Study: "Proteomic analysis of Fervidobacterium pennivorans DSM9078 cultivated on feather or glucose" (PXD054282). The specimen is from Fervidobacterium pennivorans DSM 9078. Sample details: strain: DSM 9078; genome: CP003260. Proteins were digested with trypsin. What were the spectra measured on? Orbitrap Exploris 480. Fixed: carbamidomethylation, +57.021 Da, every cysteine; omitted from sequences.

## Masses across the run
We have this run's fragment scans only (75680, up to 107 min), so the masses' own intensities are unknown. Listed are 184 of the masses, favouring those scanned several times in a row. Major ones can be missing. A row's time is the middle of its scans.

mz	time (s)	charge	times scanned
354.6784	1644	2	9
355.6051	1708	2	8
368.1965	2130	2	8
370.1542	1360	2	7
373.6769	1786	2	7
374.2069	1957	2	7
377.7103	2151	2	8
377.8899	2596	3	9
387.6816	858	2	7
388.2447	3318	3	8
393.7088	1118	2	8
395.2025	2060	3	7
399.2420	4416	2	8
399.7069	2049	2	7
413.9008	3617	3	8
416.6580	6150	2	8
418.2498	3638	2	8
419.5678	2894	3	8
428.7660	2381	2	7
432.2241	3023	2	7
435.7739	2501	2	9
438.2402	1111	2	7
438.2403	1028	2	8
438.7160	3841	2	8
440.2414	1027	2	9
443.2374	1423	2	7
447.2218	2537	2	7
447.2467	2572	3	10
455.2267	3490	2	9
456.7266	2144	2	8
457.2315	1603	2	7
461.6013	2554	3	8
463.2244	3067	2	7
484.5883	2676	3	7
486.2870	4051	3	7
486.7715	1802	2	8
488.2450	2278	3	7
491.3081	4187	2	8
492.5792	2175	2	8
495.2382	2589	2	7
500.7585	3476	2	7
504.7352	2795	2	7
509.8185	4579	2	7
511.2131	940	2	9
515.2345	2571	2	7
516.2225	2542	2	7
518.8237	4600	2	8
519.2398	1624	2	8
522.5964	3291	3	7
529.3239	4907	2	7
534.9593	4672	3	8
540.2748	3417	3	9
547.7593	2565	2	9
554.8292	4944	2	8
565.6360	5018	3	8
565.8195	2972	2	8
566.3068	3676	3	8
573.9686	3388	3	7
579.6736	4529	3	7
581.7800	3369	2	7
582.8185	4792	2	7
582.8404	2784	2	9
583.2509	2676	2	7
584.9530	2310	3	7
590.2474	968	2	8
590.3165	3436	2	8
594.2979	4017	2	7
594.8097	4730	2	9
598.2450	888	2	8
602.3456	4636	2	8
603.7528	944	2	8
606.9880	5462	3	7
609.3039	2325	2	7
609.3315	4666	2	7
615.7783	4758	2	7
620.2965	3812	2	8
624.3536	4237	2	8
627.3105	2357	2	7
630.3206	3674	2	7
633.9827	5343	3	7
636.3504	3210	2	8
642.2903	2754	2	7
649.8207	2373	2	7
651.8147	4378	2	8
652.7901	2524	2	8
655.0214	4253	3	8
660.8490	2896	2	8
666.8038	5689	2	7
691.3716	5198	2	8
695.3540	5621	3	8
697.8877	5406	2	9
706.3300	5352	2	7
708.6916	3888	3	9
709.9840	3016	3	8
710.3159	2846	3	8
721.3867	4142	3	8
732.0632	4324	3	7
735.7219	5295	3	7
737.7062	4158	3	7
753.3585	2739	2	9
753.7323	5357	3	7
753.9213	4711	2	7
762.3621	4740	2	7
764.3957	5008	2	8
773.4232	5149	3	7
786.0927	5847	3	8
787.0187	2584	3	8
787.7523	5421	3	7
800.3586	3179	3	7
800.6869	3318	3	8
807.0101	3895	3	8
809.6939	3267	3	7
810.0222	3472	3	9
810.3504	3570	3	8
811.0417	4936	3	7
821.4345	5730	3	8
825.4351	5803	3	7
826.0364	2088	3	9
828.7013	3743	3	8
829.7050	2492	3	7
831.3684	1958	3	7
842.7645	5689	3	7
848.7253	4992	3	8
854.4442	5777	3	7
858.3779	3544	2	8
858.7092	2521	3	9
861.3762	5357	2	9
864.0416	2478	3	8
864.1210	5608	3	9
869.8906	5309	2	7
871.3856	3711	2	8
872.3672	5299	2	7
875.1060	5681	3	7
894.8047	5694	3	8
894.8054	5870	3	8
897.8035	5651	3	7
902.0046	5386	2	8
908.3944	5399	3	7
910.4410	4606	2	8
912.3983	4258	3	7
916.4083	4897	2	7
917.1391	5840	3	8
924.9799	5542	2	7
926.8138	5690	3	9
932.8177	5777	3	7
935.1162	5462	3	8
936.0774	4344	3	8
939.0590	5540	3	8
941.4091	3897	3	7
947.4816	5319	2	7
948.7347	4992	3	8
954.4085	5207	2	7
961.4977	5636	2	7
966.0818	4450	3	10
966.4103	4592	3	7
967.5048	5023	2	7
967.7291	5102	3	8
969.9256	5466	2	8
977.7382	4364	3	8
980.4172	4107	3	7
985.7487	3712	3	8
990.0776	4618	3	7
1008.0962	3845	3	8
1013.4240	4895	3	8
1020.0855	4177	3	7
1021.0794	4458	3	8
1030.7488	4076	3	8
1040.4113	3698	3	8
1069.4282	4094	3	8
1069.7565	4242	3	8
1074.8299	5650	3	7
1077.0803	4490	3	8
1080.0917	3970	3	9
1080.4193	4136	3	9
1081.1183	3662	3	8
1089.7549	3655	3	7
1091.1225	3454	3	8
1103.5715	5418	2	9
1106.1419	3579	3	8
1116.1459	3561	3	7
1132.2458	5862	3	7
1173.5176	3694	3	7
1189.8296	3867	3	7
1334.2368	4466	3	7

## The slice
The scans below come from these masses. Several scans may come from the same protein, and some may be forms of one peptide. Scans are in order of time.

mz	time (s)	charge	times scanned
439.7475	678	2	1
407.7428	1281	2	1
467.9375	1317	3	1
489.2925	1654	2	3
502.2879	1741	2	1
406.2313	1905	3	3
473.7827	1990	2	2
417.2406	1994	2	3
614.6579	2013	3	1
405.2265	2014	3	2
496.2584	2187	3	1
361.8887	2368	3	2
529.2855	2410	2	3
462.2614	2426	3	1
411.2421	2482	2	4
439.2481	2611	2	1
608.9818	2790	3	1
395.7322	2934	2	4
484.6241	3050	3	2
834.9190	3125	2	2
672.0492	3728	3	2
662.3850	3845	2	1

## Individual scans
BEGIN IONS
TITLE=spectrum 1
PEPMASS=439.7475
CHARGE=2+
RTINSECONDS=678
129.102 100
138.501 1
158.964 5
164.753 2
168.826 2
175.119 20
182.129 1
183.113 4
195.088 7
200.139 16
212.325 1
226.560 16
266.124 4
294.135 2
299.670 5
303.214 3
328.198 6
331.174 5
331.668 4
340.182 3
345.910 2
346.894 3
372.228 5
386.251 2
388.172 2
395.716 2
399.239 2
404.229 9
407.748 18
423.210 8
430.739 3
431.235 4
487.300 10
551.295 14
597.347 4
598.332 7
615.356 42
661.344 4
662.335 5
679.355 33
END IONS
Interpreted peaks: 175.119 [y1 +R], 303.214 [y2 +K], 551.295 [y4 +TM[Oxidation]], 679.355 [y5 +Q], 340.182 [y5(2+)], 404.229 [y6(2+) +K], 200.139 [b2 +AK], 328.198 [b3 +Q], 386.251 [y3-CH4SO], 487.300 [y4-CH4SO], 615.356 [y5-CH4SO], 661.344 [y5-H2O], 331.174 [y5-H2O(2+)], 331.668 [y5-NH3(2+)], 372.228 [y6-CH4SO(2+)], 395.716 [y6-NH3(2+)], 182.129 [b2-H2O], 183.113 [b2-NH3], 407.748 [precursor-CH4SO(2+)], 430.739 [precursor-H2O(2+)], 431.235 [precursor-NH3(2+)]
Ranked matches:
* AKQTM[Oxidation]KR (confidence 99%)
From: Small ribosomal subunit protein uS4 (rpsD, H9UD70)

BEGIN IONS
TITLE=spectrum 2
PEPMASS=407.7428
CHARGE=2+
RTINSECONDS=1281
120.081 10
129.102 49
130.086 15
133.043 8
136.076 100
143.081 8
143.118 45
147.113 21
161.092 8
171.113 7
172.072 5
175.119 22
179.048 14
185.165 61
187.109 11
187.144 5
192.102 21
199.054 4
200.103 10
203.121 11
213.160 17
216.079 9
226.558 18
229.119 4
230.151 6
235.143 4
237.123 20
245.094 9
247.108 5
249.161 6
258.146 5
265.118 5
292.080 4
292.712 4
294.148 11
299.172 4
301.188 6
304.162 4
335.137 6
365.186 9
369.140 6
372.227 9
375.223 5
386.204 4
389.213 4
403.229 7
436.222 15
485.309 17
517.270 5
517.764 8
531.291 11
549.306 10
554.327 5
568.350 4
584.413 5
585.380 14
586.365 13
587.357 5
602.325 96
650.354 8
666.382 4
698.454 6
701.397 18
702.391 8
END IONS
Interpreted peaks: 175.119 [y1 +R], 304.162 [y2 +E], 403.229 [y3 +V], 531.291 [y4 +Q], 602.325 [y5 +A], 701.397 [y6 +V], 213.160 [b2 +LV], 386.204 [y3-NH3], 185.165 [a2], 299.172 [VAQ internal]
Ranked matches:
* LVAQVER (confidence 99%)
From: Small ribosomal subunit protein uS4 (rpsD, H9UD70)

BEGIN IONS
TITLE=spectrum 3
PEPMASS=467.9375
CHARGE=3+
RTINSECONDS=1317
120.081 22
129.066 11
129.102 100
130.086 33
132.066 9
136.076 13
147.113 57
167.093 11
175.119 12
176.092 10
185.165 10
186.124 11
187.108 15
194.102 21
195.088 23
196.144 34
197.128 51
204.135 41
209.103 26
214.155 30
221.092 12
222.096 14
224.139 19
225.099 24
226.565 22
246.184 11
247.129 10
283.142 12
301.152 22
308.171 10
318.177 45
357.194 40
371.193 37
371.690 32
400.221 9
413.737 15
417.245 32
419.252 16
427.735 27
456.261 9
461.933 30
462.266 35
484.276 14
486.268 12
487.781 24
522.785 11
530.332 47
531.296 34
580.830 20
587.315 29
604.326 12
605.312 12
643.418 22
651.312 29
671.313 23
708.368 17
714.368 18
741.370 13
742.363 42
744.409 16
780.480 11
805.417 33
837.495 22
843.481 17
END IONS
Interpreted peaks: 147.113 [y1 +K], 204.135 [y2 +G], 318.177 [y3 +N], 417.245 [y4 +V], 530.332 [y5 +L], 643.418 [y6 +I], 780.480 [y7 +H], 837.495 [y8 +G], 419.252 [y8(2+)], 487.781 [y9(2+) +H], 531.296 [y10(2+) +S], 580.830 [y11(2+) +V], 129.102 [y1-H2O], 130.086 [y1-NH3], 186.124 [y2-H2O], 187.108 [y2-NH3], 301.152 [y3-NH3], 400.221 [y4-NH3], 522.785 [y10-NH3(2+)], 224.139 [b2-H2O], 604.326 [b6-H2O], 742.363 [b7-NH3], 371.193 [b7-H2O(2+)], 371.690 [b7-NH3(2+)], 427.735 [b8-H2O(2+)], 484.276 [b9-H2O(2+)], 214.155 [a2], 461.933 [precursor-H2O(3+)], 462.266 [precursor-NH3(3+)], 167.093 [HG-CO internal], 195.088 [HG internal], 225.099 [SH internal], 308.171 [GHI internal]
Ranked matches:
* QLVSHGHILVNGK (confidence 99%)
From: Small ribosomal subunit protein uS4 (rpsD, H9UD70)

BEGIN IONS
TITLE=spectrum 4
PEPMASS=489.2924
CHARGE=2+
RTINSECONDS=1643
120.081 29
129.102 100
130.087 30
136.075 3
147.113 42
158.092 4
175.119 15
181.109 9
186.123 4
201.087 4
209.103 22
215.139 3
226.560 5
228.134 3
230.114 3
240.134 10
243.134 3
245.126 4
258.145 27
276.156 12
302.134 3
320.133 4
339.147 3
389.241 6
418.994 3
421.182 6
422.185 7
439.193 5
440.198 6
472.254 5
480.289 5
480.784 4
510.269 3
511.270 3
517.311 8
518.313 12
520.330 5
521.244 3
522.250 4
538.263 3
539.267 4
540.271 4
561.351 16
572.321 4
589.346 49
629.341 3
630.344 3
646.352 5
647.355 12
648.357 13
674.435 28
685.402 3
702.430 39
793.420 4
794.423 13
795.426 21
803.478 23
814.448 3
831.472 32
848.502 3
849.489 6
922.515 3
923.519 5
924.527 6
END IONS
Interpreted peaks: 147.113 [y1 +K], 276.156 [y2 +E], 389.241 [y3 +L], 589.346 [b5], 702.430 [b6 +L], 831.472 [b7 +E], 129.102 [y1-H2O], 130.087 [y1-NH3], 258.145 [y2-H2O], 572.321 [b5-NH3], 685.402 [b6-NH3], 814.448 [b7-NH3], 561.351 [a5], 674.435 [a6], 803.478 [a7], 480.289 [precursor-H2O(2+)], 480.784 [precursor-NH3(2+)], 136.075 [immonium Y]
Ranked matches:
* RIYGVLEK (confidence 90%)
From: Small ribosomal subunit protein uS4 (rpsD, H9UD70)

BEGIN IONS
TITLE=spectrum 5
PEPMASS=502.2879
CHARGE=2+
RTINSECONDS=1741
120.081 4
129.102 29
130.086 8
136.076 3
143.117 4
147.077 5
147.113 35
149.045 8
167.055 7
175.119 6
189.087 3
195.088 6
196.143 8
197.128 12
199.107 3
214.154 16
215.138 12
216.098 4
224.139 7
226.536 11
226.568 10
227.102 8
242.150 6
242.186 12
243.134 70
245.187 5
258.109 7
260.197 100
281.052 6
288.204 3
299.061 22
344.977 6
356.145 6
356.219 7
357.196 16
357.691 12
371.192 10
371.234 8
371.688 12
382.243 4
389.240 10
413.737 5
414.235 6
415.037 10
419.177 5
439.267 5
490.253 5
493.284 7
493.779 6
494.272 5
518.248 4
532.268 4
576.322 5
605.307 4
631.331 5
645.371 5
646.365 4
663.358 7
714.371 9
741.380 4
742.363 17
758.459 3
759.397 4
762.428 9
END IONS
Relative to scan 3, the neutral mass is about 398.23 Da lighter. Moved by the same mass: that scan's y6 to 245.187 (y2 here), y7 to 382.243 (y3 here), y8 to 439.267 (y4 here).
Interpreted peaks: 245.187 [y2 +IL], 382.243 [y3 +H], 439.267 [y4 +G], 576.322 [y5 +H], 663.358 [y6 +S], 762.428 [y7 +V], 242.150 [b2 +QL], 759.397 [b7], 224.139 [b2-H2O], 605.307 [b6-NH3], 741.380 [b7-H2O], 742.363 [b7-NH3], 371.192 [b7-H2O(2+)], 371.688 [b7-NH3(2+)], 214.154 [a2], 493.284 [precursor-H2O(2+)], 493.779 [precursor-NH3(2+)]
Ranked matches:
* QLVSHGHIL (confidence 99%)
From: Small ribosomal subunit protein uS4 (rpsD, H9UD70)

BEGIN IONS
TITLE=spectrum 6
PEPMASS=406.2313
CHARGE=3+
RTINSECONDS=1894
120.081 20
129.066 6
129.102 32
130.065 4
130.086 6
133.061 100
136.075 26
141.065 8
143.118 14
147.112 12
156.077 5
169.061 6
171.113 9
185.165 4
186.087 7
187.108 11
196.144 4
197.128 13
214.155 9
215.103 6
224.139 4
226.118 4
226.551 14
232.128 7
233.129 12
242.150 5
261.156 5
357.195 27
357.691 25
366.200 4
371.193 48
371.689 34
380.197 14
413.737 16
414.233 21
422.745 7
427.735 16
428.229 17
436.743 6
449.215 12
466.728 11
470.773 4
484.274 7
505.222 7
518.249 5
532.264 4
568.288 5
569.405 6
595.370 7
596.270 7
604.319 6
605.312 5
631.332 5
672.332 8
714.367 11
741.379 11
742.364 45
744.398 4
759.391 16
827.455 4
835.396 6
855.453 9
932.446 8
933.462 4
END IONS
Interpreted peaks: 133.061 [y1 +N], 232.128 [y2 +V], 242.150 [b2 +QL], 759.391 [b7], 380.197 [b7(2+)], 436.743 [b8(2+) +I], 215.103 [y2-NH3], 224.139 [b2-H2O], 604.319 [b6-H2O], 605.312 [b6-NH3], 741.379 [b7-H2O], 742.364 [b7-NH3], 371.193 [b7-H2O(2+)], 371.689 [b7-NH3(2+)], 855.453 [b8-NH3], 427.735 [b8-H2O(2+)], 428.229 [b8-NH3(2+)], 484.274 [b9-H2O(2+)], 214.155 [a2], 187.108 [VS internal]
Ranked matches:
* QLVSHGHILVN (confidence 99%)
From: Small ribosomal subunit protein uS4 (rpsD, H9UD70)

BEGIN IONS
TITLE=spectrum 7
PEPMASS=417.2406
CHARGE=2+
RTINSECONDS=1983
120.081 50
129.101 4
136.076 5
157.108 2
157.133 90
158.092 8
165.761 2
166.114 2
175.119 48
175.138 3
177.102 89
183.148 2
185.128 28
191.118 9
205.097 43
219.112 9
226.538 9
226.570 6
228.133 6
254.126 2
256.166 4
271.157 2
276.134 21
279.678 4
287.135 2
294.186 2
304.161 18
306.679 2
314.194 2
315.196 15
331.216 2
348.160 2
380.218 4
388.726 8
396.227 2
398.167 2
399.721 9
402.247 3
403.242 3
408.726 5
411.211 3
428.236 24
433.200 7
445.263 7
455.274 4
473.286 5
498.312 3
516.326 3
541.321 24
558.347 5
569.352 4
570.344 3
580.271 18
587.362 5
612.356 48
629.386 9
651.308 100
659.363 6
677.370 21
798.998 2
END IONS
Interpreted peaks: 175.119 [y1 +R], 331.216 [y2 +R], 445.263 [y3 +N], 558.347 [y4 +I], 279.678 [y4(2+)], 629.386 [y5 +A], 315.196 [y5(2+)], 388.726 [y6(2+) +F], 205.097 [b2 +GF], 276.134 [b3 +A], 659.363 [b6 +INR], 157.108 [y1-H2O], 158.092 [y1-NH3], 314.194 [y2-NH3], 428.236 [y3-NH3], 541.321 [y4-NH3], 612.356 [y5-NH3], 306.679 [y5-NH3(2+)], 380.218 [y6-NH3(2+)], 177.102 [a2], 408.726 [precursor-NH3(2+)], 157.133 [AI-CO internal], 185.128 [AI internal], 191.118 [FA-CO internal], 219.112 [FA internal], 228.133 [IN internal], 455.274 [AINR internal], 120.081 [immonium F]
Ranked matches:
* GFAINRR (confidence 99%)
From: Small ribosomal subunit protein uS4 (rpsD, H9UD70)

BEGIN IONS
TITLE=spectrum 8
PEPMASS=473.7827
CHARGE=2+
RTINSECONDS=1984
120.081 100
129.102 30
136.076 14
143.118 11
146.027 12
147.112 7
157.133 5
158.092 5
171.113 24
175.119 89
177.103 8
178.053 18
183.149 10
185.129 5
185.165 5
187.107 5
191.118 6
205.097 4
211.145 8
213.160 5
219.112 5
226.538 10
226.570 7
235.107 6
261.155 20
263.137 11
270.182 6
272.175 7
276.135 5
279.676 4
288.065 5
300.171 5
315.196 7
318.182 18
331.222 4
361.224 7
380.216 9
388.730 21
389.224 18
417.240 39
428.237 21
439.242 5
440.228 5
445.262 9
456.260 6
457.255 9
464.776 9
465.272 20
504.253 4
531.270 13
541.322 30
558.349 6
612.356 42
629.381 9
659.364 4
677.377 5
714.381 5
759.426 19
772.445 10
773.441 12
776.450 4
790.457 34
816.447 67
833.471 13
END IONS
Compared with scan 7, this peptide measures about 113.08 Da heavier. The peaks in common include scan 7's y1, y2, y3, y4, y4(2+), y5, y5(2+) and y6(2+). Moved by the same mass: scan 7's b2 to 318.182 (b3 here), b3 to 389.224 (b4 here), b6 to 772.445 (b7 here).
Interpreted peaks: 175.119 [y1 +R], 331.222 [y2 +R], 445.262 [y3 +N], 558.349 [y4 +I], 279.676 [y4(2+)], 629.381 [y5 +A], 315.196 [y5(2+)], 776.450 [y6 +F], 388.730 [y6(2+)], 833.471 [y7 +G], 417.240 [y7(2+)], 171.113 [b2 +LG], 318.182 [b3 +F], 389.224 [b4 +A], 772.445 [b7 +INR], 158.092 [y1-NH3], 428.237 [y3-NH3], 541.322 [y4-NH3], 612.356 [y5-NH3], 759.426 [y6-NH3], 380.216 [y6-NH3(2+)], 816.447 [y7-NH3], 300.171 [b3-H2O], 143.118 [a2], 361.224 [a4], 464.776 [precursor-H2O(2+)], 465.272 [precursor-NH3(2+)], 157.133 [AI-CO internal], 177.103 [GF-CO internal], 185.129 [AI internal], 191.118 [FA-CO internal], 205.097 [GF internal], 219.112 [FA internal], 276.135 [GFA internal], 120.081 [immonium F]
Ranked matches:
* LGFAINRR (confidence 99%)
From: Small ribosomal subunit protein uS4 (rpsD, H9UD70)

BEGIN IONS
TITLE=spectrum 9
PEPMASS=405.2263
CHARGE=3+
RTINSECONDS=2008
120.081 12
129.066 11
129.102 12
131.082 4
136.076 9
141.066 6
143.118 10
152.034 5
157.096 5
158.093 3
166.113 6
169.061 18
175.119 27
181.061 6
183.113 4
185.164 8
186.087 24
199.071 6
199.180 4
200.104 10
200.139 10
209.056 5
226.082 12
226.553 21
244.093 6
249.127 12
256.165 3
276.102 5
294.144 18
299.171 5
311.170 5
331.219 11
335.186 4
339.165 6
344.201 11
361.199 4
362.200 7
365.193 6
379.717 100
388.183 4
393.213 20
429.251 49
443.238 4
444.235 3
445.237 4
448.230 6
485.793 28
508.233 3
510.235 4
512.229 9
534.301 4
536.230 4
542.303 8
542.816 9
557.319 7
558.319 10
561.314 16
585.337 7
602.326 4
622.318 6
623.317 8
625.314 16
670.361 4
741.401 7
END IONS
Interpreted peaks: 175.119 [y1 +R], 331.219 [y2 +R], 166.113 [y2(2+)], 344.201 [y5(2+) +QVE], 379.717 [y6(2+) +A], 429.251 [y7(2+) +V], 485.793 [y8(2+) +L], 542.816 [y9(2+) +N], 244.093 [b2 +EN], 158.093 [y1-NH3], 443.238 [y3-NH3], 542.303 [y4-NH3], 670.361 [y5-NH3], 741.401 [y6-NH3], 534.301 [y9-NH3(2+)], 226.082 [b2-H2O], 339.165 [b3-H2O], 200.104 [AQ internal], 299.171 [VAQ internal]
Ranked matches:
* ENLVAQVERR (confidence 99%)
From: Small ribosomal subunit protein uS4 (rpsD, H9UD70)

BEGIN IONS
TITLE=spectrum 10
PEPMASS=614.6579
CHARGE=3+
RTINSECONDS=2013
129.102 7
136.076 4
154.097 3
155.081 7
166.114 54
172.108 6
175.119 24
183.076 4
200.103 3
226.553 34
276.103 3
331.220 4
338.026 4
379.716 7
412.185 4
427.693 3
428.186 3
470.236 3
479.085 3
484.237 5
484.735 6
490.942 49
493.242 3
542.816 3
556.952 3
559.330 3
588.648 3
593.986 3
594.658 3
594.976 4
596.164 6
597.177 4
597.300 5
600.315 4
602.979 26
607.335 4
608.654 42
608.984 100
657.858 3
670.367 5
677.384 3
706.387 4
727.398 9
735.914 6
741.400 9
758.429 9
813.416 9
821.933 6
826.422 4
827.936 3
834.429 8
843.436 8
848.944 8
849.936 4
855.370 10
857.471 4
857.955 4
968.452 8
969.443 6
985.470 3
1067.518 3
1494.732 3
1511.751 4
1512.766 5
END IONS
Relative to scan 9, this peptide measures about 628.29 Da heavier. Shared peaks include scan 9's y1, y2, y2(2+), y6(2+) and y9(2+).
Interpreted peaks: 175.119 [y1 +R], 331.220 [y2 +R], 166.114 [y2(2+)], 559.330 [y4 +VE], 758.429 [y6 +AQ], 379.716 [y6(2+)], 542.816 [y9(2+) +NLV], 607.335 [y10(2+) +E], 735.914 [y12(2+) +TR], 821.933 [y14(2+) +GD], 200.103 [b2 +QA], 985.470 [b9], 493.242 [b9(2+)], 1511.751 [b14], 834.429 [b15(2+) +R], 670.367 [y5-NH3], 741.400 [y6-NH3], 727.398 [y12-NH3(2+)], 813.416 [y14-NH3(2+)], 848.944 [y15-NH3(2+)], 183.076 [b2-NH3], 855.370 [b8-NH3], 427.693 [b8-H2O(2+)], 428.186 [b8-NH3(2+)], 968.452 [b9-NH3], 484.237 [b9-H2O(2+)], 1067.518 [b10-NH3], 1494.732 [b14-NH3], 172.108 [a2], 608.654 [precursor-H2O(3+)], 608.984 [precursor-NH3(3+)], 1512.766 [b14 M+1]
Ranked matches:
* QAGDTRENLVAQVERR (confidence 99%)
From: Small ribosomal subunit protein uS4 (rpsD, H9UD70)

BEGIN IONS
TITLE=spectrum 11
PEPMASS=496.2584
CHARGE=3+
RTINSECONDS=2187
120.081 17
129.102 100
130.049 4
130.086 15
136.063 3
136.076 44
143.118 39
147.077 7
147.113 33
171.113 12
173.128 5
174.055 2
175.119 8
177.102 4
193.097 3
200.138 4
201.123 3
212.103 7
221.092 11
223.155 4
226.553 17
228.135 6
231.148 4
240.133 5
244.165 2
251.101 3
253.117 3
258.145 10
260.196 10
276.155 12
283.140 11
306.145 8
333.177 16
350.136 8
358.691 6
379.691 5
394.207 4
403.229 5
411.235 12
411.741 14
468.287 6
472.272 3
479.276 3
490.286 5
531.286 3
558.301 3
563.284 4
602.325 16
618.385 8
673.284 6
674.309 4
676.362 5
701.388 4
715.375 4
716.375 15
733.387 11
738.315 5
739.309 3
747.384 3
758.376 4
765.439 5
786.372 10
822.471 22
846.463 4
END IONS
Compared with scan 2, this peptide measures about 672.28 Da heavier. The peaks in common include that scan's y1, y3, y4, y5 and y6.
Interpreted peaks: 175.119 [y1 +R], 403.229 [y3 +VE], 531.286 [y4 +Q], 602.325 [y5 +A], 701.388 [y6 +V], 715.375 [y12(2+)], 673.284 [b6], 786.372 [b7 +L], 758.376 [a7]
Ranked matches:
* GDTRENLVAQVER (confidence 90%)
From: Small ribosomal subunit protein uS4 (rpsD, H9UD70)

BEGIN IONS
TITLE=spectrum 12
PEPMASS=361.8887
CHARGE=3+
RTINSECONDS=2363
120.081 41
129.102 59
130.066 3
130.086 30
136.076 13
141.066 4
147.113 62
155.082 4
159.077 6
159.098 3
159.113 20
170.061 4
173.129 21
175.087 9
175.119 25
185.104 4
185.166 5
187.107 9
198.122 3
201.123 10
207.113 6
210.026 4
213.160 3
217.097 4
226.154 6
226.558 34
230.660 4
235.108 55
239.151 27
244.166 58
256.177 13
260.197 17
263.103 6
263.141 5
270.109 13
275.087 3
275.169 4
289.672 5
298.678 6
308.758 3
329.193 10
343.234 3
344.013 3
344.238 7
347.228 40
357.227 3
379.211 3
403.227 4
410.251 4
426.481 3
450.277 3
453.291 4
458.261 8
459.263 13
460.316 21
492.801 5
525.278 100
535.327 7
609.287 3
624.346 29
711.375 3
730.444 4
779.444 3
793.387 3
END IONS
Interpreted peaks: 147.113 [y1 +K], 260.197 [y2 +I], 347.228 [y3 +S], 460.316 [y4 +I], 230.660 [y4(2+)], 492.801 [y9(2+)], 256.177 [b2 +VR], 410.251 [b4 +PG], 525.278 [b5 +D], 263.141 [b5(2+)], 624.346 [b6 +V], 129.102 [y1-H2O], 130.086 [y1-NH3], 329.193 [y6-NH3(2+)], 239.151 [b2-NH3], 120.081 [b2-NH3(2+)], 155.082 [PG internal], 173.129 [IS-CO internal], 185.166 [VI-CO internal], 201.123 [IS internal], 213.160 [VI internal], 270.109 [PGD internal]
Ranked matches:
* VRPGDVISIK (confidence 99%)
From: Small ribosomal subunit protein uS4 (rpsD, H9UD70)

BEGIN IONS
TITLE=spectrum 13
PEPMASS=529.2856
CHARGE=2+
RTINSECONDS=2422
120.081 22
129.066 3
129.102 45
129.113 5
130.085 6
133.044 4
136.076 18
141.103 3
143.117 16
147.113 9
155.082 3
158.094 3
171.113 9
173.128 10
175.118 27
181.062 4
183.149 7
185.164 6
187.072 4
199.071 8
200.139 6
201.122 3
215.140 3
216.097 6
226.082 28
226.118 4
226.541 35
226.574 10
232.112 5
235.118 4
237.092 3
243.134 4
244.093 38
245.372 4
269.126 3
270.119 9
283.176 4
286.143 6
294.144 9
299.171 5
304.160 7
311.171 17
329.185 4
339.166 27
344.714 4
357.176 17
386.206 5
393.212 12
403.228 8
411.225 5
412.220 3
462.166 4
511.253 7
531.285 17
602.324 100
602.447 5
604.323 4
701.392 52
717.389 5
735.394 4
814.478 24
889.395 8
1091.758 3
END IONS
Against scan 2, this peptide measures about 243.09 Da heavier. The peaks in common include that scan's y1, y2, y3, y4, y5 and y6.
Interpreted peaks: 175.118 [y1 +R], 304.160 [y2 +E], 403.228 [y3 +V], 531.285 [y4 +Q], 602.324 [y5 +A], 701.392 [y6 +V], 814.478 [y7 +L], 244.093 [b2 +EN], 357.176 [b3 +L], 158.094 [y1-NH3], 386.206 [y3-NH3], 226.082 [b2-H2O], 339.166 [b3-H2O], 216.097 [a2], 329.185 [a3], 143.117 [VA-CO internal], 171.113 [VA internal], 299.171 [VAQ internal], 129.113 [immonium R]
Ranked matches:
* ENLVAQVER (confidence 99%)
From: Small ribosomal subunit protein uS4 (rpsD, H9UD70)

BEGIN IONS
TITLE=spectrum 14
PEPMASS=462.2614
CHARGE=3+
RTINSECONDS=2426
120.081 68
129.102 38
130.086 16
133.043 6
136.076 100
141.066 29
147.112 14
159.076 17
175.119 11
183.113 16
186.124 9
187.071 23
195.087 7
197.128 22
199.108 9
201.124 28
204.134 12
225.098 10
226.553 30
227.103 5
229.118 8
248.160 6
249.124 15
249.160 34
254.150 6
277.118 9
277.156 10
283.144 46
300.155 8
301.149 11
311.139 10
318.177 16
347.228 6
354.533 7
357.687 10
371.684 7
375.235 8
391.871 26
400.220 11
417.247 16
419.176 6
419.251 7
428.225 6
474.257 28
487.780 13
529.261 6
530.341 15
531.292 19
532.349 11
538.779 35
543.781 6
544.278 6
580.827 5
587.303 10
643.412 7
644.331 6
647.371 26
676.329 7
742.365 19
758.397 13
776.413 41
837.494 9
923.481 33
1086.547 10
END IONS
Relative to scan 3, this peptide measures about 17.03 Da lighter. Shared peaks include scan 3's y3, y4, y6, y8, y8(2+), y9(2+), y10(2+) and y11(2+).
Interpreted peaks: 147.112 [y1 +K], 204.134 [y2 +G], 318.177 [y3 +N], 417.247 [y4 +V], 643.412 [y6 +IL], 837.494 [y8 +GH], 419.251 [y8(2+)], 487.780 [y9(2+) +H], 531.292 [y10(2+) +S], 354.533 [y10(3+)], 580.827 [y11(2+) +V], 742.365 [b7], 371.684 [b7(2+)], 428.225 [b8(2+) +I], 129.102 [y1-H2O], 130.086 [y1-NH3], 186.124 [y2-H2O], 301.149 [y3-NH3], 400.220 [y4-NH3], 197.128 [a2], 419.176 [SHGH internal]
Ranked matches:
* [Gln->pyro-Glu]-QLVSHGHILVNGK (confidence 99%)
From: Small ribosomal subunit protein uS4 (rpsD, H9UD70)
Likely also present: ADIYFEDGKVTK, charge 3, m/z 462.57; its peaks: 187.071 [b2], 248.160 [y2], 300.155 [b3], 347.228 [y3], 532.349 [y5], 647.371 [y6], 776.413 [y7], 923.481 [y8], 1086.547 [y9]

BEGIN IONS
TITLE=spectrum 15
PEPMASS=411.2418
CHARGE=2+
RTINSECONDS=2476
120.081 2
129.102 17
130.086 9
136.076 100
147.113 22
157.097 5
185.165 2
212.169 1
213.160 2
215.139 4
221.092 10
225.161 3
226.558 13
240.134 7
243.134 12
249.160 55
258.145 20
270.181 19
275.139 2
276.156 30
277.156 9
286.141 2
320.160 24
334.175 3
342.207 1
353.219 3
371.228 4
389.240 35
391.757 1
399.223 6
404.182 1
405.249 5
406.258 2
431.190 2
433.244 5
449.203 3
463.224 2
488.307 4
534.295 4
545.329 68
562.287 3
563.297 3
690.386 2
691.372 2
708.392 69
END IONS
Against scan 4, this peptide measures about 156.10 Da lighter. Recurring here: that scan's y1, y2 and y3. Moved by the same mass: scan 4's b5 to 433.244 (b4 here).
Interpreted peaks: 147.113 [y1 +K], 276.156 [y2 +E], 389.240 [y3 +L], 488.307 [y4 +V], 545.329 [y5 +G], 708.392 [y6 +Y], 277.156 [b2 +IY], 334.175 [b3 +G], 433.244 [b4 +V], 129.102 [y1-H2O], 130.086 [y1-NH3], 258.145 [y2-H2O], 371.228 [y3-H2O], 690.386 [y6-H2O], 691.372 [y6-NH3], 249.160 [a2], 405.249 [a4], 157.097 [GV internal], 185.165 [VL-CO internal], 213.160 [VL internal], 215.139 [LE-CO internal], 221.092 [YG internal], 243.134 [LE internal], 270.181 [GVL internal], 320.160 [YGV internal], 399.223 [GVLE internal], 136.076 [immonium Y]
Ranked matches:
* IYGVLEK (confidence 99%)
From: Small ribosomal subunit protein uS4 (rpsD, H9UD70)

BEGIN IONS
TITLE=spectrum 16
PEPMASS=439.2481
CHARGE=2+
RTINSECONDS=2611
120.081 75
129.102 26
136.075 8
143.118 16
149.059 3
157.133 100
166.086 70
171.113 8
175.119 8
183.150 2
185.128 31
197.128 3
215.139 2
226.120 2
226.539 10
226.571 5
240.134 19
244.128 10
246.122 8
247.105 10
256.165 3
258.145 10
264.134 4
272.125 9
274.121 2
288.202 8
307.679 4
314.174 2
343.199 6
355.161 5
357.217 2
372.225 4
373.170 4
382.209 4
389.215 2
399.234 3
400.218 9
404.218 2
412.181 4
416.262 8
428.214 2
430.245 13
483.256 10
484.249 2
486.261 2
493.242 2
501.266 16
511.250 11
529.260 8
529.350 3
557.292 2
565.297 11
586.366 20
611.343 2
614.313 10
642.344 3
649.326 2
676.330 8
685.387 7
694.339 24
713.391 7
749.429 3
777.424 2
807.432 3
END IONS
Interpreted peaks: 175.119 [y1 +R], 288.202 [y2 +L], 416.262 [y3 +Q], 529.350 [y4 +L], 586.366 [y5 +G], 749.429 [y6 +Y], 399.234 [y3-NH3], 274.121 [b2-H2O], 264.134 [a2], 430.245 [precursor-H2O(2+)], 136.075 [immonium Y]
Ranked matches:
* QYGLQLR (confidence 90%)
From: Small ribosomal subunit protein uS4 (rpsD, H9UD70)

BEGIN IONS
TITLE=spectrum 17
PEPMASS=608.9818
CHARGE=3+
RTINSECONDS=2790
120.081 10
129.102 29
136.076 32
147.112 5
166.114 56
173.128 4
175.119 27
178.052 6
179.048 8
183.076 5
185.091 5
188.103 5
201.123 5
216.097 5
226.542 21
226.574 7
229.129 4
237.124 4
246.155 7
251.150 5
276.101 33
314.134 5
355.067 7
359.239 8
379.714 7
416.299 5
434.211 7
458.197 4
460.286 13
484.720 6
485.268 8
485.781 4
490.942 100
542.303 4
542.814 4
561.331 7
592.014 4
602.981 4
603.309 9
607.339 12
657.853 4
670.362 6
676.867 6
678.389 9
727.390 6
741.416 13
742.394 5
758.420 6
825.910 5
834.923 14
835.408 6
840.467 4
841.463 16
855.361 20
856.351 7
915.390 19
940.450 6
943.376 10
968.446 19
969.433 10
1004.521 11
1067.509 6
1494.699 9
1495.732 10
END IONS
Against scan 10, this peptide measures about 17.03 Da lighter. Shared peaks include scan 10's y1, y2(2+), y6, y6(2+), y9(2+) and y10(2+). Shifted by that mass, divided by the ion's charge: that scan's b2 to 183.076, b9 to 968.446, b9(2+) to 484.720, b14 to 1494.699, b15(2+) to 825.910.
Interpreted peaks: 175.119 [y1 +R], 166.114 [y2(2+) +R], 758.420 [y6], 379.714 [y6(2+)], 542.814 [y9(2+) +NLV], 607.339 [y10(2+) +E], 183.076 [b2 +[Gln->pyro-Glu]-QA], 855.361 [b8], 968.446 [b9 +L], 484.720 [b9(2+)], 1067.509 [b10 +V], 1494.699 [b14], 825.910 [b15(2+) +R], 542.303 [y4-NH3], 670.362 [y5-NH3], 840.467 [y7-NH3], 676.867 [y11-NH3(2+)], 727.390 [y12-NH3(2+)], 940.450 [a9], 602.981 [precursor-H2O(3+)], 603.309 [precursor-NH3(3+)]
Ranked matches:
* [Gln->pyro-Glu]-QAGDTRENLVAQVERR (confidence 99%)
From: Small ribosomal subunit protein uS4 (rpsD, H9UD70)

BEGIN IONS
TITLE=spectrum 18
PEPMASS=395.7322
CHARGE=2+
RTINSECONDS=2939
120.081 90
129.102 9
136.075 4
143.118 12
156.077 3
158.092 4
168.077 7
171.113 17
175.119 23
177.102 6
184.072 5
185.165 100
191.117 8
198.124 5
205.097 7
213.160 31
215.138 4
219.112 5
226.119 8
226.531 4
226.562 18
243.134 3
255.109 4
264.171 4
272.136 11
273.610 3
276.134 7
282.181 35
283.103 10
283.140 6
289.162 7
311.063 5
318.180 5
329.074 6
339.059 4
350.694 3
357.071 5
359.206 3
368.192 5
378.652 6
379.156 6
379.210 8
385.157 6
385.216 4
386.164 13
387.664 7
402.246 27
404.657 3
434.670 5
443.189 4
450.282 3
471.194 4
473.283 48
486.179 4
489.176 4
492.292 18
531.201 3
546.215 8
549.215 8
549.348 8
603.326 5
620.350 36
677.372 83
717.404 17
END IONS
Against scan 8, the neutral mass is about 156.10 Da lighter. Shared peaks include that scan's b2, b3 and y1. Shifted by that mass: that scan's y3 to 289.162 (y2 here), y4 to 402.246 (y3 here), y5 to 473.283 (y4 here), y6 to 620.350 (y5 here), y7 to 677.372 (y6 here).
Interpreted peaks: 175.119 [y1 +R], 289.162 [y2 +N], 402.246 [y3 +I], 473.283 [y4 +A], 620.350 [y5 +F], 677.372 [y6 +G], 171.113 [b2 +LG], 318.180 [b3 +F], 158.092 [y1-NH3], 272.136 [y2-NH3], 385.216 [y3-NH3], 603.326 [y5-NH3], 143.118 [a2], 177.102 [GF-CO internal], 191.117 [FA-CO internal], 205.097 [GF internal], 219.112 [FA internal], 276.134 [GFA internal], 120.081 [immonium F]
Ranked matches:
* LGFAINR (confidence 99%)
From: Small ribosomal subunit protein uS4 (rpsD, H9UD70)

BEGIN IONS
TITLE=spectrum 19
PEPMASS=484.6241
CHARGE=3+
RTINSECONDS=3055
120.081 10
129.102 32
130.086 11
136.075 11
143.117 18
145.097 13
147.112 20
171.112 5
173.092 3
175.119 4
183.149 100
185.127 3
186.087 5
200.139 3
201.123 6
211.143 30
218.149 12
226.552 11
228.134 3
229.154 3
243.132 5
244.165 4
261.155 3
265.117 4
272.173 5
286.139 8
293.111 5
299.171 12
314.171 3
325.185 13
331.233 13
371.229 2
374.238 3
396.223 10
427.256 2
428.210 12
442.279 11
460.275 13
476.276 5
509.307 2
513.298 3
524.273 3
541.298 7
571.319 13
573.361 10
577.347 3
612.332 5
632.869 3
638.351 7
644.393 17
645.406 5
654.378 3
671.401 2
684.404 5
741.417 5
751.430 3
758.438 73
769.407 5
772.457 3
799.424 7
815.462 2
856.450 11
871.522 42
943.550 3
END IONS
Interpreted peaks: 147.112 [y1 +K], 261.155 [y2 +N], 374.238 [y3 +L], 815.462 [y7], 943.550 [y8 +K], 577.347 [y10(2+) +PI], 171.112 [b2 +GI], 299.171 [b3 +Q], 396.223 [b4 +P], 509.307 [b5 +I], 129.102 [y1-H2O], 130.086 [y1-NH3], 632.869 [y11-NH3(2+)], 143.117 [a2]
Ranked matches:
* GIQPIKQALELNK (confidence 90%)
From: Small ribosomal subunit protein uS4 (rpsD, H9UD70)

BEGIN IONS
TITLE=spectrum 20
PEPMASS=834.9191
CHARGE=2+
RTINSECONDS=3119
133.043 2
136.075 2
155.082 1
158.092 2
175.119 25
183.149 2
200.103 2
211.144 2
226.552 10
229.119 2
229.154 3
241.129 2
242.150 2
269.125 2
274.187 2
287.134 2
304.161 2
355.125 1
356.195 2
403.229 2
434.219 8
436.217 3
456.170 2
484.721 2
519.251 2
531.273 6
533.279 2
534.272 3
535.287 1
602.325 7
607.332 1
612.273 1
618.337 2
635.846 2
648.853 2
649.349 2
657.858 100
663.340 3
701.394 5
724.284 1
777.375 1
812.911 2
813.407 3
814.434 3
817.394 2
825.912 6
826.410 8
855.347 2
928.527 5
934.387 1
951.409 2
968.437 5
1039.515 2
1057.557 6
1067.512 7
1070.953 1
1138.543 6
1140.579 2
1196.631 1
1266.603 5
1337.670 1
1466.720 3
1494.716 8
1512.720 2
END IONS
Compared with scan 17, this peptide measures about 156.10 Da lighter. The peaks in common include that scan's b8, b9, b9(2+), b10, b14 and y1. Moved by the same mass: that scan's y6 to 602.325 (y5 here).
Interpreted peaks: 175.119 [y1 +R], 304.161 [y2 +E], 403.229 [y3 +V], 602.325 [y5 +AQ], 701.394 [y6 +V], 928.527 [y8 +NL], 1057.557 [y9 +E], 607.332 [y10(2+) +R], 657.858 [y11(2+) +T], 355.125 [b4], 456.170 [b5 +T], 612.273 [b6 +R], 855.347 [b8 +EN], 968.437 [b9 +L], 484.721 [b9(2+)], 1067.512 [b10 +V], 1138.543 [b11 +A], 1266.603 [b12 +Q], 1494.716 [b14 +VE], 158.092 [y1-NH3], 287.134 [y2-NH3], 1196.631 [y10-NH3], 648.853 [y11-H2O(2+)], 649.349 [y11-NH3(2+)], 724.284 [b7-NH3], 951.409 [b9-NH3], 155.082 [a2], 1039.515 [a10], 1466.720 [a14], 825.912 [precursor-H2O(2+)], 826.410 [precursor-NH3(2+)], 200.103 [AQ internal], 229.119 [VE internal]
Ranked matches:
* [Gln->pyro-Glu]-QAGDTRENLVAQVER (confidence 99%)
From: Small ribosomal subunit protein uS4 (rpsD, H9UD70)

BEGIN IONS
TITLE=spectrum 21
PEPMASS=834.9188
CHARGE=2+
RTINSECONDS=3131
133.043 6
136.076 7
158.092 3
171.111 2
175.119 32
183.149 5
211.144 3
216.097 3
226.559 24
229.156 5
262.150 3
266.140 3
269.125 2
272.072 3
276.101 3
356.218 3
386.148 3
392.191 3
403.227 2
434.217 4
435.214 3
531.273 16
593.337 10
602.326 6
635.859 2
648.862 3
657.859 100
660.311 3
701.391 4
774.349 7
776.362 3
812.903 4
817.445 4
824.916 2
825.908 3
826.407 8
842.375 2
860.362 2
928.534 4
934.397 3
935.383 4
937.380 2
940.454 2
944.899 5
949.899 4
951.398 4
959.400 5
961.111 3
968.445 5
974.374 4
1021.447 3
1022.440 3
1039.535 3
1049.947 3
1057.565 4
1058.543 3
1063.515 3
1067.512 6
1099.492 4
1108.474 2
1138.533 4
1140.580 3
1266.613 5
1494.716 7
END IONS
The same precursor as scan 20 and at about the same time. The peaks in common include that scan's b12, b14, y1, y3, y5, y6, y9 and y11(2+).
Interpreted peaks: 175.119 [y1 +R], 403.227 [y3 +VE], 602.326 [y5 +AQ], 701.391 [y6 +V], 1057.565 [y9 +ENL], 657.859 [y11(2+) +TR], 968.445 [b9], 1067.512 [b10 +V], 1266.613 [b12 +AQ], 1494.716 [b14 +VE], 158.092 [y1-NH3], 648.862 [y11-H2O(2+)], 940.454 [a9], 825.908 [precursor-H2O(2+)], 826.407 [precursor-NH3(2+)]
Ranked matches:
* [Gln->pyro-Glu]-QAGDTRENLVAQVER (confidence 99%)
From: Small ribosomal subunit protein uS4 (rpsD, H9UD70)

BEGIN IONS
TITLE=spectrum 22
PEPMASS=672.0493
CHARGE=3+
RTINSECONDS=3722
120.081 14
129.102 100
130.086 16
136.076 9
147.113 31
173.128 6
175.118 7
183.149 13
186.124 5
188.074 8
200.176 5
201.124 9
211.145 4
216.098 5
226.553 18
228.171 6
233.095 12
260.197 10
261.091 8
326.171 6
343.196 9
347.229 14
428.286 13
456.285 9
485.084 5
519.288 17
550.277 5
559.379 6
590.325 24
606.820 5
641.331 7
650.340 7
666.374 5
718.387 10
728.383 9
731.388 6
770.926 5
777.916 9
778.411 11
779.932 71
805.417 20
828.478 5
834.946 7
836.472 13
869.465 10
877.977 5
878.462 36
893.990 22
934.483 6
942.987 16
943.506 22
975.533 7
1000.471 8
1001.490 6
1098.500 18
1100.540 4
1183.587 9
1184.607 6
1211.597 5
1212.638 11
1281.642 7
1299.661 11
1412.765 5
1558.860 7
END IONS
Against scan 12, this peptide measures about 930.48 Da heavier. The peaks in common include scan 12's y1, y2 and y3. Shifted by that mass, divided by the ion's charge: that scan's b5(2+) to 728.383 (b13(2+) here).
Interpreted peaks: 147.113 [y1 +K], 260.197 [y2 +I], 347.229 [y3 +S], 559.379 [y5 +VI], 828.478 [y8 +PGD], 1558.860 [y14], 779.932 [y14(2+)], 836.472 [y15(2+) +I], 893.990 [y16(2+) +D], 228.171 [b2 +KV], 343.196 [b3 +D], 456.285 [b4 +I], 728.383 [b13(2+)], 777.916 [b14(2+) +V], 877.977 [b16(2+) +IS], 129.102 [y1-H2O], 130.086 [y1-NH3], 770.926 [y14-H2O(2+)], 211.145 [b2-NH3], 326.171 [b3-NH3], 869.465 [b16-NH3(2+)], 200.176 [a2], 428.286 [a4], 666.374 [precursor-NH3(3+)], 731.388 [PSYQVR internal], 136.076 [immonium Y], 778.411 [b14(2+) M+1]
Ranked matches:
* KVDIPSYQVRPGDVISIK (confidence 99%)
From: Small ribosomal subunit protein uS4 (rpsD, H9UD70)
Likely also present: MESINRYFGISQAGSTVR, charge 3, m/z 672.67; its peaks: 175.118 [y1], 261.091 [b2], 519.288 [y5], 590.325 [y6], 718.387 [y7], 805.417 [y8], 1098.500 [b9]

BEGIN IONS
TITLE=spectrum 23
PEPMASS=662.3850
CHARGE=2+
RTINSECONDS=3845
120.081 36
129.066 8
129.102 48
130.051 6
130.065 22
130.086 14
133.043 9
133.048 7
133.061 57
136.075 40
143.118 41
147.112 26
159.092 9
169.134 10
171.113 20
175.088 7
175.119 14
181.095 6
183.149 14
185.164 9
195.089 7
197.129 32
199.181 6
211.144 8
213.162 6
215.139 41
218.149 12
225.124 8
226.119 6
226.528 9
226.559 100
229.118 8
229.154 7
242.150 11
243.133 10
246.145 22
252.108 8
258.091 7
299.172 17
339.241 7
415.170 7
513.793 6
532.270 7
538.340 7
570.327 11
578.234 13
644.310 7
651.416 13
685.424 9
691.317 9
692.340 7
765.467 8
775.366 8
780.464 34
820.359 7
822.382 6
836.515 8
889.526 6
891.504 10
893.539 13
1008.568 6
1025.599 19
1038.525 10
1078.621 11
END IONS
Against scan 19, this peptide measures about 128.10 Da lighter. Shared peaks include that scan's b2 and b3. Moved by the same mass: scan 19's y2 to 133.061 (y1 here), y3 to 246.145 (y2 here).
Interpreted peaks: 133.061 [y1 +N], 246.145 [y2 +L], 1025.599 [y9], 171.113 [b2 +GI], 299.172 [b3 +Q], 765.467 [b7], 1078.621 [b10 +ALE], 229.118 [y2-NH3], 1008.568 [y9-NH3], 143.118 [a2], 339.241 [PIK internal], 651.416 [PIKQAL internal]
Ranked matches:
* GIQPIKQALELN (confidence 99%)
From: Small ribosomal subunit protein uS4 (rpsD, H9UD70)

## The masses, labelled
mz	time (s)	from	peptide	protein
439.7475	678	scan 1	AKQTM[Oxidation]KR	rpsD
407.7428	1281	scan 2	LVAQVER	rpsD
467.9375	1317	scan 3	QLVSHGHILVNGK	rpsD
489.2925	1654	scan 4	RIYGVLEK	rpsD
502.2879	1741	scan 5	QLVSHGHIL	rpsD
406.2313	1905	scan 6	QLVSHGHILVN	rpsD
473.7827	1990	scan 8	LGFAINRR	rpsD
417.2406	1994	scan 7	GFAINRR	rpsD
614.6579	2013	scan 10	QAGDTRENLVAQVERR	rpsD
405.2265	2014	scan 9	ENLVAQVERR	rpsD
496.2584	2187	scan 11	GDTRENLVAQVER	rpsD
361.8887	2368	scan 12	VRPGDVISIK	rpsD
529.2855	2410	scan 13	ENLVAQVER	rpsD
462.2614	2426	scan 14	[Gln->pyro-Glu]-QLVSHGHILVNGK	rpsD
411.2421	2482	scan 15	IYGVLEK	rpsD
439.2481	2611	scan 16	QYGLQLR	rpsD
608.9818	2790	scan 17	[Gln->pyro-Glu]-QAGDTRENLVAQVERR	rpsD
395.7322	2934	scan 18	LGFAINR	rpsD
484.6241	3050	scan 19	GIQPIKQALELNK	rpsD
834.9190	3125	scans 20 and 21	[Gln->pyro-Glu]-QAGDTRENLVAQVER	rpsD
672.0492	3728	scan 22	KVDIPSYQVRPGDVISIK	rpsD
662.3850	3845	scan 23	GIQPIKQALELN	rpsD

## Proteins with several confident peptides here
- Scans 1, 2, 3, 4, 5, 6, 7, 8, 9, 10, 11, 12, 13, 14, 15, 16, 17, 18, 19, 20, 21, 22 and 23: 20 peptides of Small ribosomal subunit protein uS4 (rpsD, H9UD70). These scans cover residues 52-72, 84-99, 107-114, 118-148 and 153-165 of its 209 residues.